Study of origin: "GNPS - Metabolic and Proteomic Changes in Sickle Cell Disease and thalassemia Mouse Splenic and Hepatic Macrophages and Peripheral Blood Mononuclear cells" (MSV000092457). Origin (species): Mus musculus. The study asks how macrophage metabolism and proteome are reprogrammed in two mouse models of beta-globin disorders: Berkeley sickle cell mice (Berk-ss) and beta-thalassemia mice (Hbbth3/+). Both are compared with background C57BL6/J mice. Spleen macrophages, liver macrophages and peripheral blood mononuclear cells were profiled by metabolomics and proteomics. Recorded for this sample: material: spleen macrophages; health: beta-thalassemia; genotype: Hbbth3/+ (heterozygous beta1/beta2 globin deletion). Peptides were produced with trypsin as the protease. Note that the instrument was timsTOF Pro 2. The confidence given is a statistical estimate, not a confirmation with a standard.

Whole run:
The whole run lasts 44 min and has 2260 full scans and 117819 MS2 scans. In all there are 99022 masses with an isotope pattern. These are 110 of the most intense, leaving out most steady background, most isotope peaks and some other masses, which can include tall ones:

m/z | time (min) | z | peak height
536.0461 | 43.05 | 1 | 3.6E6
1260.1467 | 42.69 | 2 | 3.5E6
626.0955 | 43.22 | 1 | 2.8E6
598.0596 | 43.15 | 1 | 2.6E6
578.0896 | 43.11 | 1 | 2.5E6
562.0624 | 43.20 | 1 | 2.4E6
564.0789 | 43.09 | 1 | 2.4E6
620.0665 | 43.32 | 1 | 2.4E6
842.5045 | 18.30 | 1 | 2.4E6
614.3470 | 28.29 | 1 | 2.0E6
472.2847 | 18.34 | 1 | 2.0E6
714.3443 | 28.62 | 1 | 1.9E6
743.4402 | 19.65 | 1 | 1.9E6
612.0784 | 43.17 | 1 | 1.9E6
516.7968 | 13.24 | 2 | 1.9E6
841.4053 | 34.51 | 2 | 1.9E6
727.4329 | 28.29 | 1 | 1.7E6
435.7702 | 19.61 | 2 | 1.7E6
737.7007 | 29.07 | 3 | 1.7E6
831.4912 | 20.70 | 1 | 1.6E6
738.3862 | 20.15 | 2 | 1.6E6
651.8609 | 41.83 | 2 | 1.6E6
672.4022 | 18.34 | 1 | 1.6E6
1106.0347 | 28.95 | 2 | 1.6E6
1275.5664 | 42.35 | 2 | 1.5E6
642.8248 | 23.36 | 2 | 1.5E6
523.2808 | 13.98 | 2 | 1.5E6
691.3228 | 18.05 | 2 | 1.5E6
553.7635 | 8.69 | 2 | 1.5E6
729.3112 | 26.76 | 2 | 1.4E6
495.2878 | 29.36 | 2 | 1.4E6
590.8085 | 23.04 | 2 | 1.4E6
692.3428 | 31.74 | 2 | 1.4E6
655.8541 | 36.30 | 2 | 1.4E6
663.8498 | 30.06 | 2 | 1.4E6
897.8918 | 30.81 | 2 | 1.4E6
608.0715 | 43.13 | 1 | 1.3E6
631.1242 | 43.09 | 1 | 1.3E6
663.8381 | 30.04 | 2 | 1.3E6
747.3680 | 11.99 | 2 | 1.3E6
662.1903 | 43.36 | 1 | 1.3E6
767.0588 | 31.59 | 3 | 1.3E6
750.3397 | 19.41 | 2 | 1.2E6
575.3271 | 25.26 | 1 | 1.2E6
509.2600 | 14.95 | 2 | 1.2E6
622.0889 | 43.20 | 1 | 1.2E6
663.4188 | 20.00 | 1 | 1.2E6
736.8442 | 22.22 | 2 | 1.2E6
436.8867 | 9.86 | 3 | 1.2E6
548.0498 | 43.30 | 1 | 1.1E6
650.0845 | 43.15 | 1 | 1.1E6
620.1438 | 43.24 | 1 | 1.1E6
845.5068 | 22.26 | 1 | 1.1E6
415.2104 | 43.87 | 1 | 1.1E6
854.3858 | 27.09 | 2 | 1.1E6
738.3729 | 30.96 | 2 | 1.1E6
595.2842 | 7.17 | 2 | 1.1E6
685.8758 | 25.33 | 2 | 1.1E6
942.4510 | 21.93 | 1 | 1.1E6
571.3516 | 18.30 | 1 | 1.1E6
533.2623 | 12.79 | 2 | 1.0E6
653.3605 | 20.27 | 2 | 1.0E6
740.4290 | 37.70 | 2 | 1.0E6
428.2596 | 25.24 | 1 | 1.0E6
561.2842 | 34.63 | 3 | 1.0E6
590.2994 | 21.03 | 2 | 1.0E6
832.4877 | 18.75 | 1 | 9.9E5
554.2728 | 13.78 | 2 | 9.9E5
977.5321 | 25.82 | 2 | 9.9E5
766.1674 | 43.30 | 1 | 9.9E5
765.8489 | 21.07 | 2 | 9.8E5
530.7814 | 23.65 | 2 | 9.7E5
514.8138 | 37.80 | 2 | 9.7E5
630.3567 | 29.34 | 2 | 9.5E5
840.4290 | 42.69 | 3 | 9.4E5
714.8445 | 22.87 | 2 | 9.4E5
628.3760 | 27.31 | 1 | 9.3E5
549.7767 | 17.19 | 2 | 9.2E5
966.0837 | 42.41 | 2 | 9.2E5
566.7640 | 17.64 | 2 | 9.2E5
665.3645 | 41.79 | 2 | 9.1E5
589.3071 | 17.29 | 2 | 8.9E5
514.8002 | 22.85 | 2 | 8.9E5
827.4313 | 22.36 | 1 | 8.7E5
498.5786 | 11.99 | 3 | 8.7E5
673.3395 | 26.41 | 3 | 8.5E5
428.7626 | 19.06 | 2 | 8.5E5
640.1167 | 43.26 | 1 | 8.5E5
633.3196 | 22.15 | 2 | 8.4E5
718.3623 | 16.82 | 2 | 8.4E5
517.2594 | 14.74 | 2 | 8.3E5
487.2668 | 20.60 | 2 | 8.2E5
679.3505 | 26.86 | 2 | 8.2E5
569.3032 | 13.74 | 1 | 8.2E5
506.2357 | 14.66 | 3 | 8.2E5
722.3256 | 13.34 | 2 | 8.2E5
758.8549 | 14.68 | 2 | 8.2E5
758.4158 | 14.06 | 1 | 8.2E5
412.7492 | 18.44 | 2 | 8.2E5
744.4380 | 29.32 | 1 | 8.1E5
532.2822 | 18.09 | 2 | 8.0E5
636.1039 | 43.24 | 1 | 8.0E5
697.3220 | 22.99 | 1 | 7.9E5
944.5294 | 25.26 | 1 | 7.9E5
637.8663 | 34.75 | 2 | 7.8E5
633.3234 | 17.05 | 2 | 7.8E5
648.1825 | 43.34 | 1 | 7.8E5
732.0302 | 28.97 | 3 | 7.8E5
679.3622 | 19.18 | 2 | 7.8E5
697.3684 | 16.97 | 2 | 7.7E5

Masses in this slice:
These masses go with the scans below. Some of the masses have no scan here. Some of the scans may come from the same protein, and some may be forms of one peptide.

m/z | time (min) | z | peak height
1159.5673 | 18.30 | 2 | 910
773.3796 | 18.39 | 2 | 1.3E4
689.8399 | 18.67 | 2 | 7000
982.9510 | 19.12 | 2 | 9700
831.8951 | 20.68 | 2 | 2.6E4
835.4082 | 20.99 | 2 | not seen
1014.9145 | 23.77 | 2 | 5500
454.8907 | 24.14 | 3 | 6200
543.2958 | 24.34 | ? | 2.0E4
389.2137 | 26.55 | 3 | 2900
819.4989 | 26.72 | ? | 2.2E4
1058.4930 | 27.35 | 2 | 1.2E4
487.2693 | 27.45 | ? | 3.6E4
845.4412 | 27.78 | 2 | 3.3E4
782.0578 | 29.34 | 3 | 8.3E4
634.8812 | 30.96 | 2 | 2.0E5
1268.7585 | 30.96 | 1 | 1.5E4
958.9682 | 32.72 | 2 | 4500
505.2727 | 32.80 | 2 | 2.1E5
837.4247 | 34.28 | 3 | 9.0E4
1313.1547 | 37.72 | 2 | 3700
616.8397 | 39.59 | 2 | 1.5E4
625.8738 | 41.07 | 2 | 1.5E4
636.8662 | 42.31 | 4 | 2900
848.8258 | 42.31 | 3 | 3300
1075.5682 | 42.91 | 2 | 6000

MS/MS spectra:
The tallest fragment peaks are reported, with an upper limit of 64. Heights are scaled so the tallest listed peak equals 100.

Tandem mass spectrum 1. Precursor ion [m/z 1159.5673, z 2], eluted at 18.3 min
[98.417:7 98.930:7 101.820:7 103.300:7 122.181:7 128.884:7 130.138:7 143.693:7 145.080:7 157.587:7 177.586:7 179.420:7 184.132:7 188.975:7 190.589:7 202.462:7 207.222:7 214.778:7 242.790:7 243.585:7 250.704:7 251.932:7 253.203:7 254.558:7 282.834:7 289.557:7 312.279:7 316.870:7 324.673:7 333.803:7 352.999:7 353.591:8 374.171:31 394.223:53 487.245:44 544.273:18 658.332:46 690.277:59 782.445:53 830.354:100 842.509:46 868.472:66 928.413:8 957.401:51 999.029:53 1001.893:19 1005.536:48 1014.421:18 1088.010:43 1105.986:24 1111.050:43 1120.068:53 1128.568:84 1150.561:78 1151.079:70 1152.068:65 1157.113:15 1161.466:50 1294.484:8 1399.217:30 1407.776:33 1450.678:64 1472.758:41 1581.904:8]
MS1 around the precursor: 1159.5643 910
Fragment matches: 658.332 y5; 868.472 y7; 1005.536 y8; 957.401 b9; 1014.421 b10; 1450.678 b14; 1472.758 y14-NH3; 1150.561 parent-H2O 2+; 1151.079 parent-NH3 2+
Best match: VQGHDYEAGGSVIHPLNLHM[+15.9949]K [highly likely, 90%]

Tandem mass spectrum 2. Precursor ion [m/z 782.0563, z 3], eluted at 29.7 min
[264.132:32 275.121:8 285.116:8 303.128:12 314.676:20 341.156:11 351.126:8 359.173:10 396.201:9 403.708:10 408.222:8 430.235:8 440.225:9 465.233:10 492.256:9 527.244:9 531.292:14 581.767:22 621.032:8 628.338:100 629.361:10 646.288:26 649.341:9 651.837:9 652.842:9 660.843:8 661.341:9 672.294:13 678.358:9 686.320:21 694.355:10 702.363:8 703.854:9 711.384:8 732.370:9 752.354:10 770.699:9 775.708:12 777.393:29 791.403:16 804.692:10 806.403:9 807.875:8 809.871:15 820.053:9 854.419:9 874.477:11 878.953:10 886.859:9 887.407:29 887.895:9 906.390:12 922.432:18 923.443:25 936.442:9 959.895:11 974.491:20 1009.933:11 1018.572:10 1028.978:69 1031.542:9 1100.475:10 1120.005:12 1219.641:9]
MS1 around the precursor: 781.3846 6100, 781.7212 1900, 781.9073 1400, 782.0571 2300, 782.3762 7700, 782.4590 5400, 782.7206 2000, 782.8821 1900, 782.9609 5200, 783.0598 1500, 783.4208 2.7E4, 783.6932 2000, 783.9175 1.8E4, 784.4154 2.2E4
Fragment matches: 874.477 y8; 649.341 b5; 1100.475 b8; 678.358 y12-NH3 2+
Best match: M[+15.9949]KPYLC[+57.0215]YQLEQFNGQAPLK [about even, 60%]

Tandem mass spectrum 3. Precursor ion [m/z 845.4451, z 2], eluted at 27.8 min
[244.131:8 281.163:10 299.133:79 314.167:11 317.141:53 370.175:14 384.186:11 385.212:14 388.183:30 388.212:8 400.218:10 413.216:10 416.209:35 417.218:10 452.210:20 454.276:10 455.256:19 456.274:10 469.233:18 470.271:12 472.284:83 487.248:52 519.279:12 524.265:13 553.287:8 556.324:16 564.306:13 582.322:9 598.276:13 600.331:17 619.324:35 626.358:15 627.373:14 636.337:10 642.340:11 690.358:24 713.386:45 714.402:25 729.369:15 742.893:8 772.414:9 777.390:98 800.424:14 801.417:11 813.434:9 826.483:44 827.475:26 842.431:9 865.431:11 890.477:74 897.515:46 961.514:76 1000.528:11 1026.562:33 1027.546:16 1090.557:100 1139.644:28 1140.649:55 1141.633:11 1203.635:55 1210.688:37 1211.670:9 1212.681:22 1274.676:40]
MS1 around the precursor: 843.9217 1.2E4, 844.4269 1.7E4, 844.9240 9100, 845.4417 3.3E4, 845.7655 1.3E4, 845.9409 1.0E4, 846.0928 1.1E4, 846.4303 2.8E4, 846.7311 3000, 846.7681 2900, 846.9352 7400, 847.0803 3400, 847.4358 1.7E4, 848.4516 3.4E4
Fragment matches: 472.284 y4; 619.324 y5; 690.358 y6; 777.390 y7; 890.477 y8; 961.514 y9; 1090.557 y10; 1203.635 y11; 1274.676 y12; 317.141 b3; 416.209 b4; 487.248 b5; 600.331 b6; 729.369 b7; 800.424 b8; 1000.528 b10; 454.276 y4-H2O; 455.256 y4-NH3; 626.358 y6-CH4SO; 897.515 y9-CH4SO; 1026.562 y10-CH4SO; 1139.644 y11-CH4SO; 742.893 y14-NH3 2+; 299.133 b3-H2O; 469.233 b5-H2O; 582.322 b6-H2O; 772.414 a8; 400.218 internal-TQVA
Best match: STQVALEALSAM[+15.9949]PTVR [almost certain, 99%]

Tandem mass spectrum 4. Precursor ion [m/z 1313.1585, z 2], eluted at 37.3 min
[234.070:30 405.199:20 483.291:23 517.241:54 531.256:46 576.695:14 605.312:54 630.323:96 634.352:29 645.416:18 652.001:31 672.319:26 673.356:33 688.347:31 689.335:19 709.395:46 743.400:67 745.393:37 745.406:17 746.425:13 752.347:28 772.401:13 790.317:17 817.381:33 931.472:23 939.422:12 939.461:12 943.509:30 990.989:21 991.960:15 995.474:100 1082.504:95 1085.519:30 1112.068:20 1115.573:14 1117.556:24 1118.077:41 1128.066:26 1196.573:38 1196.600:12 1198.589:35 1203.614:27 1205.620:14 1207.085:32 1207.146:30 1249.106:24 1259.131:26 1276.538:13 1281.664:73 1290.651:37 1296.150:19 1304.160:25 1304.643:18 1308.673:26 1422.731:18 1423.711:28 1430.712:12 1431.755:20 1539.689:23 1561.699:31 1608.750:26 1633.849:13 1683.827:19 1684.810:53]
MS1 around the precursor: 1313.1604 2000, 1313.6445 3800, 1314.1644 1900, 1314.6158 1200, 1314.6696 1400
Fragment matches: 405.199 y3; 605.312 y5; 752.347 y6; 995.474 y9; 1082.504 y10; 1308.673 y12; 1422.731 y13; 1683.827 y16; 1207.085 y23 2+; 517.241 b5; 630.323 b6; 743.400 b7; 1203.614 b12; 1430.712 b14; 688.347 y6-CH4SO; 931.472 y9-CH4SO; 1290.651 y12-H2O; 1118.077 y22-H2O 2+; 1198.589 y23-NH3 2+; 1304.160 parent-H2O 2+; 1304.643 parent-NH3 2+
Best match: IVC[+57.0215]SGLLQASSSNLISGSVM[+15.9949]SIEEK [almost certain, 99%]

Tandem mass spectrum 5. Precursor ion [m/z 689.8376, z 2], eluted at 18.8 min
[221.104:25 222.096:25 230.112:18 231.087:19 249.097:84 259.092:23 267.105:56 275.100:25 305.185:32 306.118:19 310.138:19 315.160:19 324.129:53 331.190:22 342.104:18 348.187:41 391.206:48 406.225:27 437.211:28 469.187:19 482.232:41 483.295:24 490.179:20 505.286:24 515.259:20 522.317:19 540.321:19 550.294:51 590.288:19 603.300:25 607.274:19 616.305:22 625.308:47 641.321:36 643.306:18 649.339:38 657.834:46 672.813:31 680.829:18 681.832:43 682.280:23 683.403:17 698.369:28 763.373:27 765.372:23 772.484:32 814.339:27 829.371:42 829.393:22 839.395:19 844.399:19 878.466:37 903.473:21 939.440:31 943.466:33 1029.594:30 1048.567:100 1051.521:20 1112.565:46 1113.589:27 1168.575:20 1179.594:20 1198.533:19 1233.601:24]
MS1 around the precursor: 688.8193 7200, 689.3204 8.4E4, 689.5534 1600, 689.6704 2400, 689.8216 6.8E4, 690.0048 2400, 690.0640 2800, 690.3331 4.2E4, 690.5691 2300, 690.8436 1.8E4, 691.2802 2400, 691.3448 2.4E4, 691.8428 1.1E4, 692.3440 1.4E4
Fragment matches: 305.185 y3; 406.225 y4; 829.371 y7; 1112.565 y10; 625.308 y11 2+; 267.105 b2; 324.129 b3; 437.211 b4; 550.294 b5; 844.399 b7; 765.372 y7-CH4SO; 1048.567 y10-CH4SO; 616.305 y11-H2O 2+; 249.097 b2-H2O; 306.118 b3-H2O; 657.834 parent-CH4SO 2+; 680.829 parent-H2O 2+
Best match: EHGLIFM[+15.9949]ETSAK [almost certain, 99%]

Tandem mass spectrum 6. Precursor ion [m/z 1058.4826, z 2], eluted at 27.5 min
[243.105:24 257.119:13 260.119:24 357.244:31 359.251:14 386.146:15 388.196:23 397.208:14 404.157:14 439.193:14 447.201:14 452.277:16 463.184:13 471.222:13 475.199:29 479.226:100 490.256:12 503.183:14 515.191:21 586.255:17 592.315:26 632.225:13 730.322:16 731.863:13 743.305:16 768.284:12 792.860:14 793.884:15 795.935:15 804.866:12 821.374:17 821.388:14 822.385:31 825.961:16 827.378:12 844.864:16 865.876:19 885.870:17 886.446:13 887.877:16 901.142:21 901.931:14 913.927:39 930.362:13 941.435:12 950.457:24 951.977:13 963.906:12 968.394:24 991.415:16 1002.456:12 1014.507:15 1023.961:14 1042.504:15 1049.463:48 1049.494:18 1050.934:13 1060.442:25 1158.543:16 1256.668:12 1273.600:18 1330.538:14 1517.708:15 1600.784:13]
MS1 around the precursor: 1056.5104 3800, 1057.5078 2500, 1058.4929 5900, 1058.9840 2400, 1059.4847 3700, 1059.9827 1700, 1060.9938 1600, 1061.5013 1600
Fragment matches: none
Best match: no confident match

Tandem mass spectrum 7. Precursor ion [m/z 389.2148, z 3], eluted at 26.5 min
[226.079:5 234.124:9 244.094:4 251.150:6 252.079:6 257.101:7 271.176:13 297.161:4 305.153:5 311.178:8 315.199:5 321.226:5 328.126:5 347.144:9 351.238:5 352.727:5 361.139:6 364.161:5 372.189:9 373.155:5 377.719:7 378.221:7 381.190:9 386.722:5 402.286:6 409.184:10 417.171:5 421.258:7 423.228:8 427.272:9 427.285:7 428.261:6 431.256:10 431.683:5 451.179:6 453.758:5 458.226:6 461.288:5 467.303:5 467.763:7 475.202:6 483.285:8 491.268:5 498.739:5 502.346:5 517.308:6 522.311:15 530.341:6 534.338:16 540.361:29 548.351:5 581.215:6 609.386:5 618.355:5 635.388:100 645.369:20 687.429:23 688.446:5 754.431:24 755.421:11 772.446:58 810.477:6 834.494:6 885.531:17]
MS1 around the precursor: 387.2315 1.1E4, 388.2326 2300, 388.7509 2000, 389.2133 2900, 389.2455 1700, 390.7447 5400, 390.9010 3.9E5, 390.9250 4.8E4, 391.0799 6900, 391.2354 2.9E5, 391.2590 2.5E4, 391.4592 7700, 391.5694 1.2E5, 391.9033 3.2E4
Fragment matches: 352.727 y5 2+; 483.285 y7 2+; 427.272 y3-NH3; 540.361 y4-NH3; 687.429 y5-NH3; 834.494 y6-NH3
Best match: AENFFILRR [about even, 50%]

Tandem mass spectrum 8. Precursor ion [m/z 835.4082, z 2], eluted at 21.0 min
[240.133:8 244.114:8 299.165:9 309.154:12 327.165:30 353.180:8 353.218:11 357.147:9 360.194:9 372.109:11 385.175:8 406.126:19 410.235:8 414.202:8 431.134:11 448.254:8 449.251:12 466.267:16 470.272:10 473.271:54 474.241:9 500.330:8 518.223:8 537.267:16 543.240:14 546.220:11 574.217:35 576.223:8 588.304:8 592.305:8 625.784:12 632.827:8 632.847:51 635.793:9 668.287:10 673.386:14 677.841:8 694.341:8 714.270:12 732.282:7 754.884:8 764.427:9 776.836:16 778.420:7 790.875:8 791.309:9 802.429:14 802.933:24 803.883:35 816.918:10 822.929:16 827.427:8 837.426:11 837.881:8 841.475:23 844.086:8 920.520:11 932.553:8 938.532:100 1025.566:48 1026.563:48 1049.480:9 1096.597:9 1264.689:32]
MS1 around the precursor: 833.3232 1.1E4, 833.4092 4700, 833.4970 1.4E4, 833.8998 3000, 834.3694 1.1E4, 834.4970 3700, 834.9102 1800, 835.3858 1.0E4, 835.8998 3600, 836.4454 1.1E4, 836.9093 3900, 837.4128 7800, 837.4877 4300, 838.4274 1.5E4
Fragment matches: 473.271 y4; 673.386 y6; 841.475 y8; 938.532 y9; 1025.566 y10; 1096.597 y11; 1264.689 y13; 632.847 y13 2+; 406.126 b3; 574.217 b5; 732.282 b7; 920.520 y9-H2O; 668.287 b7-CH4SO; 714.270 b7-H2O; 546.220 a5; 240.133 internal-PAA; 309.154 internal-PQT-H2O; 327.165 internal-PQT; 353.180 internal-ASPP; 466.267 internal-PPASL; 1026.563 y10 M+1
Best match: [+42.0106]-M[+15.9949]ESPAASPPASLPQTK [highly likely, 90%]

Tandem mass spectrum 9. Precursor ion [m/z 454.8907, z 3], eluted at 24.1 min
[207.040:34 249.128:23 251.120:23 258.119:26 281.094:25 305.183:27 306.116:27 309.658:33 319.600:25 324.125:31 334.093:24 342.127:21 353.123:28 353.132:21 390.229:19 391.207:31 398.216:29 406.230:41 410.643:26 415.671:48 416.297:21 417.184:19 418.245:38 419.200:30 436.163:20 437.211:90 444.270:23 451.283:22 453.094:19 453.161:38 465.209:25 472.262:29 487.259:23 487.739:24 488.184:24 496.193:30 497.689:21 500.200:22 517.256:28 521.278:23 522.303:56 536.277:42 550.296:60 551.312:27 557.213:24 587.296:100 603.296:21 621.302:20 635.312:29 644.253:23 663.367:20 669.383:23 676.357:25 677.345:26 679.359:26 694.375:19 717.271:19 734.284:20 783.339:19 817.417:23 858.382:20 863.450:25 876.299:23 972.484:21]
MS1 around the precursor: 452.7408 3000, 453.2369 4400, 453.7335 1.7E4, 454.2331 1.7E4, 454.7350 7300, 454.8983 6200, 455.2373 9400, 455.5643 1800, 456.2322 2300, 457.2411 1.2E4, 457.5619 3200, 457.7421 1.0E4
Compared with scan 5, the neutral mass is about 16.01 Da lighter. The peaks in common include that scan's b3, b4, b5, y3 and y4.
Fragment matches: 305.183 y3; 406.230 y4; 324.125 b3; 437.211 b4; 550.296 b5; 517.256 y5-H2O; 306.116 b3-H2O; 419.200 b4-H2O; 679.359 b6-H2O; 522.303 a5
Best match: EHGLIFMETSAK [highly likely, 90%]

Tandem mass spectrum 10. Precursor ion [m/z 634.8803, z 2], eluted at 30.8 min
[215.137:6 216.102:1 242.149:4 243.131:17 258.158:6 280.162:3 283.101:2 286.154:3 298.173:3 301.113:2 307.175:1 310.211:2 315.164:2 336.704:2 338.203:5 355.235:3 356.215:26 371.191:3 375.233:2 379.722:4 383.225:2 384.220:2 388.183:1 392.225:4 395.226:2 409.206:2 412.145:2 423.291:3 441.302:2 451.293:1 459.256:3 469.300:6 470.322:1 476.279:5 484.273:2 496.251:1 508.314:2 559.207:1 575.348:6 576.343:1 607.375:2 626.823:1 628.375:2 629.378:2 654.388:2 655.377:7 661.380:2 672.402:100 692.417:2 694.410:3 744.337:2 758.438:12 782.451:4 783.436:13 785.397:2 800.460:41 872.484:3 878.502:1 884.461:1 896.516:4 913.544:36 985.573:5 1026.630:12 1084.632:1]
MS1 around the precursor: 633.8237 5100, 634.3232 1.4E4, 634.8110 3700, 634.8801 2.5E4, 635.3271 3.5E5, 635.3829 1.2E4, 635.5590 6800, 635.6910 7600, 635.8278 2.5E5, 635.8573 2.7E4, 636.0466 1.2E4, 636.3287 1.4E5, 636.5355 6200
Fragment matches: 375.233 y3; 476.279 y4; 575.348 y5; 672.402 y6; 336.704 y6 2+; 800.460 y7; 913.544 y8; 1026.630 y9; 243.131 b2; 356.215 b3; 469.300 b4; 694.410 b6; 459.256 y4-NH3; 654.388 y6-H2O; 655.377 y6-NH3; 782.451 y7-H2O; 783.436 y7-NH3; 392.225 y7-NH3 2+; 896.516 y8-NH3; 338.203 b3-H2O; 451.293 b4-H2O; 215.137 a2; 441.302 a4; 242.149 internal-LQ; 280.162 internal-PVT-H2O; 298.173 internal-PVT; 355.235 internal-LLQ
Best match: ELLLQPVTISR [almost certain, 99%]
Probably mixed in: QDGQFSVLFTK [z=2] - 301.113 b3; 395.226 y3; 508.314 y4; 607.375 y5

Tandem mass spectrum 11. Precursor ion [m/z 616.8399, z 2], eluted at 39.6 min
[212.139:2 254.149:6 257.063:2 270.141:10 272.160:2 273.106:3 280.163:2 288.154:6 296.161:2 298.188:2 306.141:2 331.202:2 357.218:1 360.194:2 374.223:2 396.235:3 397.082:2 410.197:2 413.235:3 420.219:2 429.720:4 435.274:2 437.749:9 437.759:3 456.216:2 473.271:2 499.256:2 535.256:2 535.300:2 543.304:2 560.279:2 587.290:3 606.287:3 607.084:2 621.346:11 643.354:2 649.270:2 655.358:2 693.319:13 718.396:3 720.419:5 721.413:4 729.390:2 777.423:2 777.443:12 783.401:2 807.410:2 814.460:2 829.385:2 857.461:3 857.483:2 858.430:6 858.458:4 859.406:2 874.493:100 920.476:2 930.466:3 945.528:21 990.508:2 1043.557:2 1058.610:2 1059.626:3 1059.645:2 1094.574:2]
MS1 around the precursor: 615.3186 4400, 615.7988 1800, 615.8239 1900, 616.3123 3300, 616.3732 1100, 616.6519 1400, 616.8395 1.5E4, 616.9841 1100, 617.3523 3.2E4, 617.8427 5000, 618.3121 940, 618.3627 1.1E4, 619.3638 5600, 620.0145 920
Fragment matches: 435.274 y3; 621.346 y4; 720.419 y5; 777.443 y6; 874.493 y7; 437.749 y7 2+; 945.528 y8; 473.271 y8 2+; 1058.610 y9; 288.154 b3; 857.461 y7-NH3; 270.141 b3-H2O; 254.149 internal-PGV; 272.160 internal-SLA
Best match: SSLAPGVWFLR [almost certain, 99%]

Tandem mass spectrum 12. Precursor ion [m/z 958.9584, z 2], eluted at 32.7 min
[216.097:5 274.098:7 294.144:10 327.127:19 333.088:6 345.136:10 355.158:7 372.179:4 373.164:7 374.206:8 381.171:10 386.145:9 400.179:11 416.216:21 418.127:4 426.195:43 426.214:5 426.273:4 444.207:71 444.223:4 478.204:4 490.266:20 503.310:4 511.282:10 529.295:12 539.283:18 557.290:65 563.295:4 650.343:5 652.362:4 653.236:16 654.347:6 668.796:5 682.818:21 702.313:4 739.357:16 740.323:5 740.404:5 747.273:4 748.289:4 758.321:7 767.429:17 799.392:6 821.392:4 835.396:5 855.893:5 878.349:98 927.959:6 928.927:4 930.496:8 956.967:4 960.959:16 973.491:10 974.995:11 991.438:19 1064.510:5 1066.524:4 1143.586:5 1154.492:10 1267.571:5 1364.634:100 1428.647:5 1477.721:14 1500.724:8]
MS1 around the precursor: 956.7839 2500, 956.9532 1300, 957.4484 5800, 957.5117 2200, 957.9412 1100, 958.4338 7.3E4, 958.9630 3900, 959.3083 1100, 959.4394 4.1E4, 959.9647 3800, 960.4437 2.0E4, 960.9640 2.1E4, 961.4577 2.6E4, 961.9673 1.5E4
Fragment matches: 294.144 y2; 490.266 y4; 1064.510 y9; 821.392 y14 2+; 740.323 b7; 835.396 b8-H2O
Best match: AGFSETFLNEM[+15.9949]IAPVM[+15.9949]K [highly likely, 90%]

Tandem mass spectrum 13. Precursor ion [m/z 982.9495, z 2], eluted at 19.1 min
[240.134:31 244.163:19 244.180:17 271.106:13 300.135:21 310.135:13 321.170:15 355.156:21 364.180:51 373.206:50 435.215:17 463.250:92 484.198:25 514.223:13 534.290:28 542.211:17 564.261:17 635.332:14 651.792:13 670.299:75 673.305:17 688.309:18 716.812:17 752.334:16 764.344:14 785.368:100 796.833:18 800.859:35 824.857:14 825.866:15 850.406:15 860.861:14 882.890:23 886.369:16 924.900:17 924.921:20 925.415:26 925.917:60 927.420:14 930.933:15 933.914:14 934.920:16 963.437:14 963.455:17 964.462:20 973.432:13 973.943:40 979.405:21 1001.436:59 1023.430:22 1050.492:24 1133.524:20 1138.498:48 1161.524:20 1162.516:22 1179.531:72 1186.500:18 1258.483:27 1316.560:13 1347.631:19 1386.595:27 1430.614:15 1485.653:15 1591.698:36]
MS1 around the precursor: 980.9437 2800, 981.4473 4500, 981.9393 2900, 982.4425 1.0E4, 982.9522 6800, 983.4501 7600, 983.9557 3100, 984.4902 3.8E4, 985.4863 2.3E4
Fragment matches: none
Best match: unassigned
Seems to contain ions of: SLYVAEYHSEPAEDEKP [z=2] - 244.163 y2; 373.206 y3; 534.290 b5; 785.368 y7; 963.455 b8; 1001.436 y9; 1050.492 b9; 1138.498 y10; 1179.531 b10; 1430.614 y12; 1591.698 b14

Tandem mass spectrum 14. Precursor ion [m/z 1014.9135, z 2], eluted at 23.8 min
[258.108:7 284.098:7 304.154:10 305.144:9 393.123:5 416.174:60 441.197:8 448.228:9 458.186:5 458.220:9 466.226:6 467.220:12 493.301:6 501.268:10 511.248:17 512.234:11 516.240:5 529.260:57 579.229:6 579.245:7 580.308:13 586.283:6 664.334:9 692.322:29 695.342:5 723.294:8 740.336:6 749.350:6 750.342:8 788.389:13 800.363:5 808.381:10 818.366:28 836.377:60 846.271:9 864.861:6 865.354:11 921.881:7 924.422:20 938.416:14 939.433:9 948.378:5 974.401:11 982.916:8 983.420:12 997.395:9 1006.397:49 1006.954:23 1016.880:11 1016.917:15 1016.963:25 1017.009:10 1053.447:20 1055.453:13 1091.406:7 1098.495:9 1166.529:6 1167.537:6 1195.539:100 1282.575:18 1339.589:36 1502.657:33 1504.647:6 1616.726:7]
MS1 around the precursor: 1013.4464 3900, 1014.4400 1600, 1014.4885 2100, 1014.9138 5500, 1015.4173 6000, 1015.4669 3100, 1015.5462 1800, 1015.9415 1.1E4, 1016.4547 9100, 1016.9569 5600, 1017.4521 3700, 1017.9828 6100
Fragment matches: 467.220 y3; 580.308 y4; 695.342 y5; 938.416 y7; 1053.447 y8; 1166.529 y9; 864.861 y14 2+; 921.881 y15 2+; 1091.406 b9; 284.098 b2-NH3; 846.271 b7-NH3; 982.916 parent-CH4SO 2+; 1006.397 parent-NH3 2+; 983.420 parent-CH4SO 2+ M+1; 1167.537 y9 M+1
Best match: WNGNEDM[+15.9949]IDQDDLYER [almost certain, 99%]

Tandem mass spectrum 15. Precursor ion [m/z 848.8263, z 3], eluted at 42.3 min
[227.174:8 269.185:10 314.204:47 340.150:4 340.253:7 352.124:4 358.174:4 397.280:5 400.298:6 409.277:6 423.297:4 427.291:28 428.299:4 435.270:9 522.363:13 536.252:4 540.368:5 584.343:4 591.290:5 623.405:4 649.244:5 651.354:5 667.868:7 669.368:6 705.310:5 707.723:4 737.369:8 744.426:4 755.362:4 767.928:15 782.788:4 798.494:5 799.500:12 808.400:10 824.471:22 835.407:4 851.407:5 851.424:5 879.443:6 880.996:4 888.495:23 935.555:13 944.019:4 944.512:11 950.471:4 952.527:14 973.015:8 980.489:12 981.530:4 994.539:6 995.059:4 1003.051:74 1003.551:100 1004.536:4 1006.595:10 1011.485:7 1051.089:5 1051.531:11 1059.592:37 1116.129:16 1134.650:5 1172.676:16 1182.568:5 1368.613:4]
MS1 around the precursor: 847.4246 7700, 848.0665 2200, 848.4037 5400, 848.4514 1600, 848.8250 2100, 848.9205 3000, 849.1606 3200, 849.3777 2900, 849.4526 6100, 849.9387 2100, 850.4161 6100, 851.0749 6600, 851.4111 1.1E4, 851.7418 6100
Fragment matches: 435.270 y3; 798.494 y6; 935.555 y7; 1006.595 y8; 1134.650 y9; 667.868 y11 2+; 767.928 y13 2+; 824.471 y14 2+; 888.495 y15 2+; 952.527 y16 2+; 1003.051 y17 2+; 1059.592 y18 2+; 1116.129 y19 2+; 744.426 y19 3+; 1172.676 y20 2+; 314.204 b3; 427.291 b4; 944.019 y16-NH3 2+; 994.539 y17-NH3 2+; 409.277 b4-H2O; 522.363 b5-H2O; 623.405 b6-H2O; 227.174 internal-LL; 358.174 internal-TQQ; 1003.551 y17 2+ M+1
Best match: TVLLITQQLSLAEQAHHILFLR [almost certain, 99%]

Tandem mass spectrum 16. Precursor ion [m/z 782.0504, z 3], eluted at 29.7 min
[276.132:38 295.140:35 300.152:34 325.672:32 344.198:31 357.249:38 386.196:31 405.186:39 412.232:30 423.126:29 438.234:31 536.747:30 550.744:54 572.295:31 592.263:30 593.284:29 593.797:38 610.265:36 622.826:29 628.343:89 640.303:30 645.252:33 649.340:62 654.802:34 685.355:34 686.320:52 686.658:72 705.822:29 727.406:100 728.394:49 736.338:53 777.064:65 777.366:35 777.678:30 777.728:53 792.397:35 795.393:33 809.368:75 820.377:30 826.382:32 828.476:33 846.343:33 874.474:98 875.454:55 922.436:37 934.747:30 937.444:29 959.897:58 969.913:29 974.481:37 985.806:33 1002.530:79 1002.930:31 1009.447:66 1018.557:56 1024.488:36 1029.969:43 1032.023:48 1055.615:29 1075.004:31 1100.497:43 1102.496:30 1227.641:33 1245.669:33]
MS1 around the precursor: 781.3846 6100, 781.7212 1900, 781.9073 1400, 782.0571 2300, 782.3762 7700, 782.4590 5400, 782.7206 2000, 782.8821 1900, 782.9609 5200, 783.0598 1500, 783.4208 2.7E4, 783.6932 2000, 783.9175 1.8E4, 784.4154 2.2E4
Fragment matches: 357.249 y3; 727.406 y7; 874.474 y8; 1002.530 y9; 622.826 y11 2+; 276.132 b2; 649.340 b5; 809.368 b6; 405.186 b6 2+; 1100.497 b8; 550.744 b8 2+; 1227.641 y11-NH3
Best match: M[+15.9949]KPYLC[+57.0215]YQLEQFNGQAPLK [highly likely, 90%]

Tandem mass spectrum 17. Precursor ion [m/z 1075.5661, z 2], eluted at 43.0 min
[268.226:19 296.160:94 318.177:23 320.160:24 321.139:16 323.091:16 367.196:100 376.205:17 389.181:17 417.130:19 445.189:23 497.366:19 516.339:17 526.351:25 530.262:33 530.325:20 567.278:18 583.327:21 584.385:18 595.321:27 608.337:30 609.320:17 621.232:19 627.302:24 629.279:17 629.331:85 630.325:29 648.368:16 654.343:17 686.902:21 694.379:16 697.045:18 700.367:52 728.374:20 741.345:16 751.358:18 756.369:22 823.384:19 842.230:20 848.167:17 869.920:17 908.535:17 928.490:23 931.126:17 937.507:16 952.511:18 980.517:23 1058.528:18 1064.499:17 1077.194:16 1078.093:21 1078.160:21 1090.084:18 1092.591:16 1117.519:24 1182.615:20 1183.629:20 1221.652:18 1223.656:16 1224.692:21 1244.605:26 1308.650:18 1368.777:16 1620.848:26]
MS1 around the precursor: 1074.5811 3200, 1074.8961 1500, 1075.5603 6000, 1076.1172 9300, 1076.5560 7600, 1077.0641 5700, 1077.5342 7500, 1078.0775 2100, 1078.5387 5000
Fragment matches: 648.368 y6; 1620.848 y15; 296.160 b3; 367.196 b4; 530.262 b5; 629.331 b6; 700.367 b7; 928.490 b9; 389.181 internal-WTT
Best match: [-18.0106]-EALAYVAEVWTTSVSGMLLK [less likely, 30%]

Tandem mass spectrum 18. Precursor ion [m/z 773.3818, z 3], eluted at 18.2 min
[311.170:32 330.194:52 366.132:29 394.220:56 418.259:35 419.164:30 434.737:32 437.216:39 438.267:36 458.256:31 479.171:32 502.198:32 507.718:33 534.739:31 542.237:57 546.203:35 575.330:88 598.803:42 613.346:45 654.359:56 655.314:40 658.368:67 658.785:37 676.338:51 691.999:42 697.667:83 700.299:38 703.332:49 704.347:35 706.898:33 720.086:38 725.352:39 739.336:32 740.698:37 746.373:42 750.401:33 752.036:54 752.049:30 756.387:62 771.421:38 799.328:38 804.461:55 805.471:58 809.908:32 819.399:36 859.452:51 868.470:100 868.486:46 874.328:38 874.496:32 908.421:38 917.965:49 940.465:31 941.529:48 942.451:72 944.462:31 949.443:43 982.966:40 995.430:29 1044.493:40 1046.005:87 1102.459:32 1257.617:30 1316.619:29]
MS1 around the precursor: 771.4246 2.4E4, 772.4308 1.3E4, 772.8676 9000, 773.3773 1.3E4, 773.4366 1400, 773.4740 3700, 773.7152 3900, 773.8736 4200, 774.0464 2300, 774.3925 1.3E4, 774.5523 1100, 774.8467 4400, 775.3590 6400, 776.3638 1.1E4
Fragment matches: 771.421 y6; 868.470 y7; 434.737 y7 2+; 809.908 y15 2+; 1046.005 y19 2+; 697.667 y19 3+; 700.299 b6; 507.718 b10 2+; 944.462 b18 2+; 941.529 y8-CH4SO; 940.465 y17-NH3 2+; 542.237 b11-H2O 2+; 752.049 parent-CH4SO 3+
Best match: VQGHDYEAGGSVIHPLNLHM[+15.9949]K [highly likely, 90%]

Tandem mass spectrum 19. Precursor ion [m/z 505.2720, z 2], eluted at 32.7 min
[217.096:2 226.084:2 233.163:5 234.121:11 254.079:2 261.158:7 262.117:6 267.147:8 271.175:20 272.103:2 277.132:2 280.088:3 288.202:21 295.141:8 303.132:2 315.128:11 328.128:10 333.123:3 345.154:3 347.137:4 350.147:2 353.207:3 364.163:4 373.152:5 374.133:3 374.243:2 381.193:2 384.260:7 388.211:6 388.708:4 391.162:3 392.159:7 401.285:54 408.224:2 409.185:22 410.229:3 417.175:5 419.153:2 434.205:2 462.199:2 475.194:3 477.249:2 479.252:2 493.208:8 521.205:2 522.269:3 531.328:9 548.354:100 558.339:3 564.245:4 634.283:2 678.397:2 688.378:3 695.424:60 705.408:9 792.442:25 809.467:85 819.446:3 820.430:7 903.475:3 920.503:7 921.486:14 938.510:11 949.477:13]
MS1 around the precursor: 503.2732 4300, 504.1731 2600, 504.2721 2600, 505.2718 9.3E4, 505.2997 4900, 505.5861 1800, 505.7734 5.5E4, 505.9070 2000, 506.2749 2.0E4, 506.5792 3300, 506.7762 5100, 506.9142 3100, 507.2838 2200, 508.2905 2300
Fragment matches: 288.202 y2; 401.285 y3; 548.354 y4; 695.424 y5; 809.467 y6; 938.510 y7; 315.128 b3; 462.199 b4; 271.175 y2-NH3; 384.260 y3-NH3; 531.328 y4-NH3; 678.397 y5-NH3; 792.442 y6-NH3; 920.503 y7-H2O; 921.486 y7-NH3; 434.205 a4; 233.163 internal-FI-CO; 234.121 internal-NF-CO; 261.158 internal-FI; 262.117 internal-NF; 267.147 internal-FF-CO; 295.141 internal-FF; 373.152 internal-ENF-H2O; 374.243 internal-FIL; 391.162 internal-ENF; 409.185 internal-NFF; 522.269 internal-NFFI
Best match: AENFFILR [almost certain, 99%]

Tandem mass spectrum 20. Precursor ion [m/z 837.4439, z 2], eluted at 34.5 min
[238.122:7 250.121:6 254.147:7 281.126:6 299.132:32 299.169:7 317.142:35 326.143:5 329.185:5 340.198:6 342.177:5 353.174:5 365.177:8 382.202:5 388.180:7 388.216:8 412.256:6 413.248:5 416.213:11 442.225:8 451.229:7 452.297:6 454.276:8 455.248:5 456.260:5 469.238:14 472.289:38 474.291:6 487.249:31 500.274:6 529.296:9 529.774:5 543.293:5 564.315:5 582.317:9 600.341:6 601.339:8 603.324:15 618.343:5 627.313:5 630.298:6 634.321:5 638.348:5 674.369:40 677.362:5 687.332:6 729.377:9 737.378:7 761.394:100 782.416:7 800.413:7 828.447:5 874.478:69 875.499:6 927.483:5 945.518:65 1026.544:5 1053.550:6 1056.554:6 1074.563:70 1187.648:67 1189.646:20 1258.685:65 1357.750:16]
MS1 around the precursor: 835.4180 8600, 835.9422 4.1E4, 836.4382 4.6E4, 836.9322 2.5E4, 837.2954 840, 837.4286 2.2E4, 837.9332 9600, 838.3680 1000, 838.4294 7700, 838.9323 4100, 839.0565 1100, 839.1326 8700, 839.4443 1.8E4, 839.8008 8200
Against scan 3, the neutral mass is about 16.00 Da lighter. The peaks in common include that scan's b3, b4, b5, b6, b7, b8 and y4. Shifted by that mass: that scan's y5 to 603.324, y6 to 674.369, y7 to 761.394, y8 to 874.478, y9 to 945.518.
Fragment matches: 472.289 y4; 603.324 y5; 674.369 y6; 761.394 y7; 874.478 y8; 945.518 y9; 1074.563 y10; 1187.648 y11; 1258.685 y12; 1357.750 y13; 317.142 b3; 416.213 b4; 487.249 b5; 600.341 b6; 729.377 b7; 800.413 b8; 454.276 y4-H2O; 1056.554 y10-H2O; 299.132 b3-H2O; 469.238 b5-H2O; 582.317 b6-H2O; 782.416 b8-H2O; 1053.550 b11-H2O; 388.216 a4; 828.447 parent-H2O 2+; 299.169 internal-QVA; 412.256 internal-QVAL
Best match: STQVALEALSAMPTVR [almost certain, 99%]

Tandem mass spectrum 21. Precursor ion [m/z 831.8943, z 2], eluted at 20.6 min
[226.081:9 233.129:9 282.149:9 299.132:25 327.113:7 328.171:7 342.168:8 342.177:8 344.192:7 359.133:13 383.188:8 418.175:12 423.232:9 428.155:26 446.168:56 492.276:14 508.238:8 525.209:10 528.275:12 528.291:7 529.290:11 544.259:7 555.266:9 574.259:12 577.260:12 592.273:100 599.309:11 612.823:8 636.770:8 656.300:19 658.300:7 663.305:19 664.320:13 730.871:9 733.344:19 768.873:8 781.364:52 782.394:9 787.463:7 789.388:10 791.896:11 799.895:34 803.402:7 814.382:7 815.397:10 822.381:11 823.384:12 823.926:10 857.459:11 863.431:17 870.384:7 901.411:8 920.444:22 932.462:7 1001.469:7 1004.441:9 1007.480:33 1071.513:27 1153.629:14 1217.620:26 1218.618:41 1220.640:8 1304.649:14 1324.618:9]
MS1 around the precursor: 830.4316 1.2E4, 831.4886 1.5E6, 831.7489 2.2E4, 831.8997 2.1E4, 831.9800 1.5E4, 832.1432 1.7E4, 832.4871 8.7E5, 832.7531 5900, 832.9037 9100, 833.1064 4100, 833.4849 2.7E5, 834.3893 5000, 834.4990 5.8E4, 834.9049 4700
Fragment matches: 592.273 y5; 663.305 y6; 863.431 y8; 920.444 y9; 1007.480 y10; 1217.620 y12; 1304.649 y13; 781.364 y15 2+; 359.133 b3; 446.168 b4; 656.300 b6; 1071.513 b11; 344.192 y3-CH4SO; 528.275 y5-CH4SO; 574.259 y5-H2O; 599.309 y6-CH4SO; 428.155 b4-H2O; 525.209 b5-H2O; 418.175 a4; 799.895 parent-CH4SO 2+; 823.384 parent-NH3 2+; 299.132 internal-PSN
Best match: TPC[+57.0215]SPLSGSLAPSNM[+15.9949]K [almost certain, 99%]

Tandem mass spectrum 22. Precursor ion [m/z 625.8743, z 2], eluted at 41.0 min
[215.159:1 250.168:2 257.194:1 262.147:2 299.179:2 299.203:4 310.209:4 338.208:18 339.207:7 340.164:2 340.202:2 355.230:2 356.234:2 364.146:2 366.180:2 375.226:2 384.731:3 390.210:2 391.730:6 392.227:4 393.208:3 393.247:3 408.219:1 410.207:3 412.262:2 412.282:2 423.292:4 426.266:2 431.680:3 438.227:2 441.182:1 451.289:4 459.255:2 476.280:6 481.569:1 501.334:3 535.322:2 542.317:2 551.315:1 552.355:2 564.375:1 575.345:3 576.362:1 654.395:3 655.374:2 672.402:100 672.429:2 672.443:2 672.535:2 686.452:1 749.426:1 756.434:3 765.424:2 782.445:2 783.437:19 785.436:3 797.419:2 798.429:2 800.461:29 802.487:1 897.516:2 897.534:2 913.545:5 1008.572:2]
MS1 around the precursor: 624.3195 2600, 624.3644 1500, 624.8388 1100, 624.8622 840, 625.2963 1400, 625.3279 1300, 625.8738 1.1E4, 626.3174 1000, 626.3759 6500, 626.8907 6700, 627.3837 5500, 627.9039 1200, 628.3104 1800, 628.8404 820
Relative to scan 10, the neutral mass is about 18.01 Da lighter. The peaks in common include scan 10's y4, y5, y6, y7 and y8. Shifted by that mass: scan 10's b3 to 338.208, b4 to 451.289.
Fragment matches: 262.147 y2; 476.280 y4; 575.345 y5; 672.402 y6; 800.461 y7; 913.545 y8; 338.208 b3; 451.289 b4; 459.255 y4-NH3; 654.395 y6-H2O; 655.374 y6-NH3; 782.445 y7-H2O; 783.437 y7-NH3; 391.730 y7-H2O 2+; 392.227 y7-NH3 2+; 310.209 a3; 423.292 a4; 355.230 internal-LLQ
Best match: [-18.0106]-ELLLQPVTISR [more likely than not, 75%]

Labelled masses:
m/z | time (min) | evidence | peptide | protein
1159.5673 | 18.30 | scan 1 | VQGHDYEAGGSVIHPLNLHM[+15.9949]K | Pcyox1
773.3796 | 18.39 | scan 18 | VQGHDYEAGGSVIHPLNLHM[+15.9949]K | Pcyox1
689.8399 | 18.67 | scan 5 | EHGLIFM[+15.9949]ETSAK | Rab2a (or a close relative)
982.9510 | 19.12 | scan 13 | unknown | -
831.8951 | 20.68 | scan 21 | TPC[+57.0215]SPLSGSLAPSNM[+15.9949]K | Tap1
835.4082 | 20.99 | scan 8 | [+42.0106]-M[+15.9949]ESPAASPPASLPQTK | Map2k3
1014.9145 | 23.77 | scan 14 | WNGNEDM[+15.9949]IDQDDLYER | Pcyox1
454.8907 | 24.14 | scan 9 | EHGLIFMETSAK | Rab2a (or a close relative)
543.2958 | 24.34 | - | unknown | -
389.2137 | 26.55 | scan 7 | AENFFILRR (uncertain) | Arpc4, if the peptide is right
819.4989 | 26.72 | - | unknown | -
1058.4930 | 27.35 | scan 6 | unknown | -
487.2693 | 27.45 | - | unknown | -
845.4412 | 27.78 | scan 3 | STQVALEALSAM[+15.9949]PTVR | Tap1
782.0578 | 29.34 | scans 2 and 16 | M[+15.9949]KPYLC[+57.0215]YQLEQFNGQAPLK | Apobec3
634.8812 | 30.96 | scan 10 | ELLLQPVTISR | Arpc4
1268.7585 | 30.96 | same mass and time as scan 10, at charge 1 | ELLLQPVTISR | Arpc4
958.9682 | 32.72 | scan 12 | AGFSETFLNEM[+15.9949]IAPVM[+15.9949]K | Pcyox1
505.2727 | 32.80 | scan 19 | AENFFILR | Arpc4
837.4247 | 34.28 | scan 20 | STQVALEALSAMPTVR | Tap1
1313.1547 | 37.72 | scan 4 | IVC[+57.0215]SGLLQASSSNLISGSVM[+15.9949]SIEEK | Pcyox1
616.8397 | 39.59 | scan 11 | SSLAPGVWFLR | Slc37a2
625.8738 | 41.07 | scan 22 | [-18.0106]-ELLLQPVTISR (uncertain) | Arpc4, if the peptide is right
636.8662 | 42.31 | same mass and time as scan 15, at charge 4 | TVLLITQQLSLAEQAHHILFLR | Tap1
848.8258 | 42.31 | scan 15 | TVLLITQQLSLAEQAHHILFLR | Tap1
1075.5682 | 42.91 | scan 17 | [-18.0106]-EALAYVAEVWTTSVSGMLLK (only a guess) | Tap1, if the peptide is right

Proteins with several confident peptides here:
- Scans 1, 4, 12, 14 and 18: 4 peptides of Prenylcysteine oxidase 1 (Pcyox1, Q9CQF9). These scans cover residues 80-100, 206-222, 256-280 and 485-500 of its 505 residues.
- Scans 3, 15, 20 and 21: 3 peptides of Antigen peptide transporter 1 (Tap1, P21958). These scans cover residues 339-354, 461-476 and 671-692 of its 724 residues. Scan 17 may belong here too.
- Scans 10 and 19: 2 peptides of Actin-related protein 2/3 complex subunit 4 (Arpc4, P59999). These scans cover residues 45-55 and 98-105 of its 168 residues. Scans 7 and 22 may belong here too.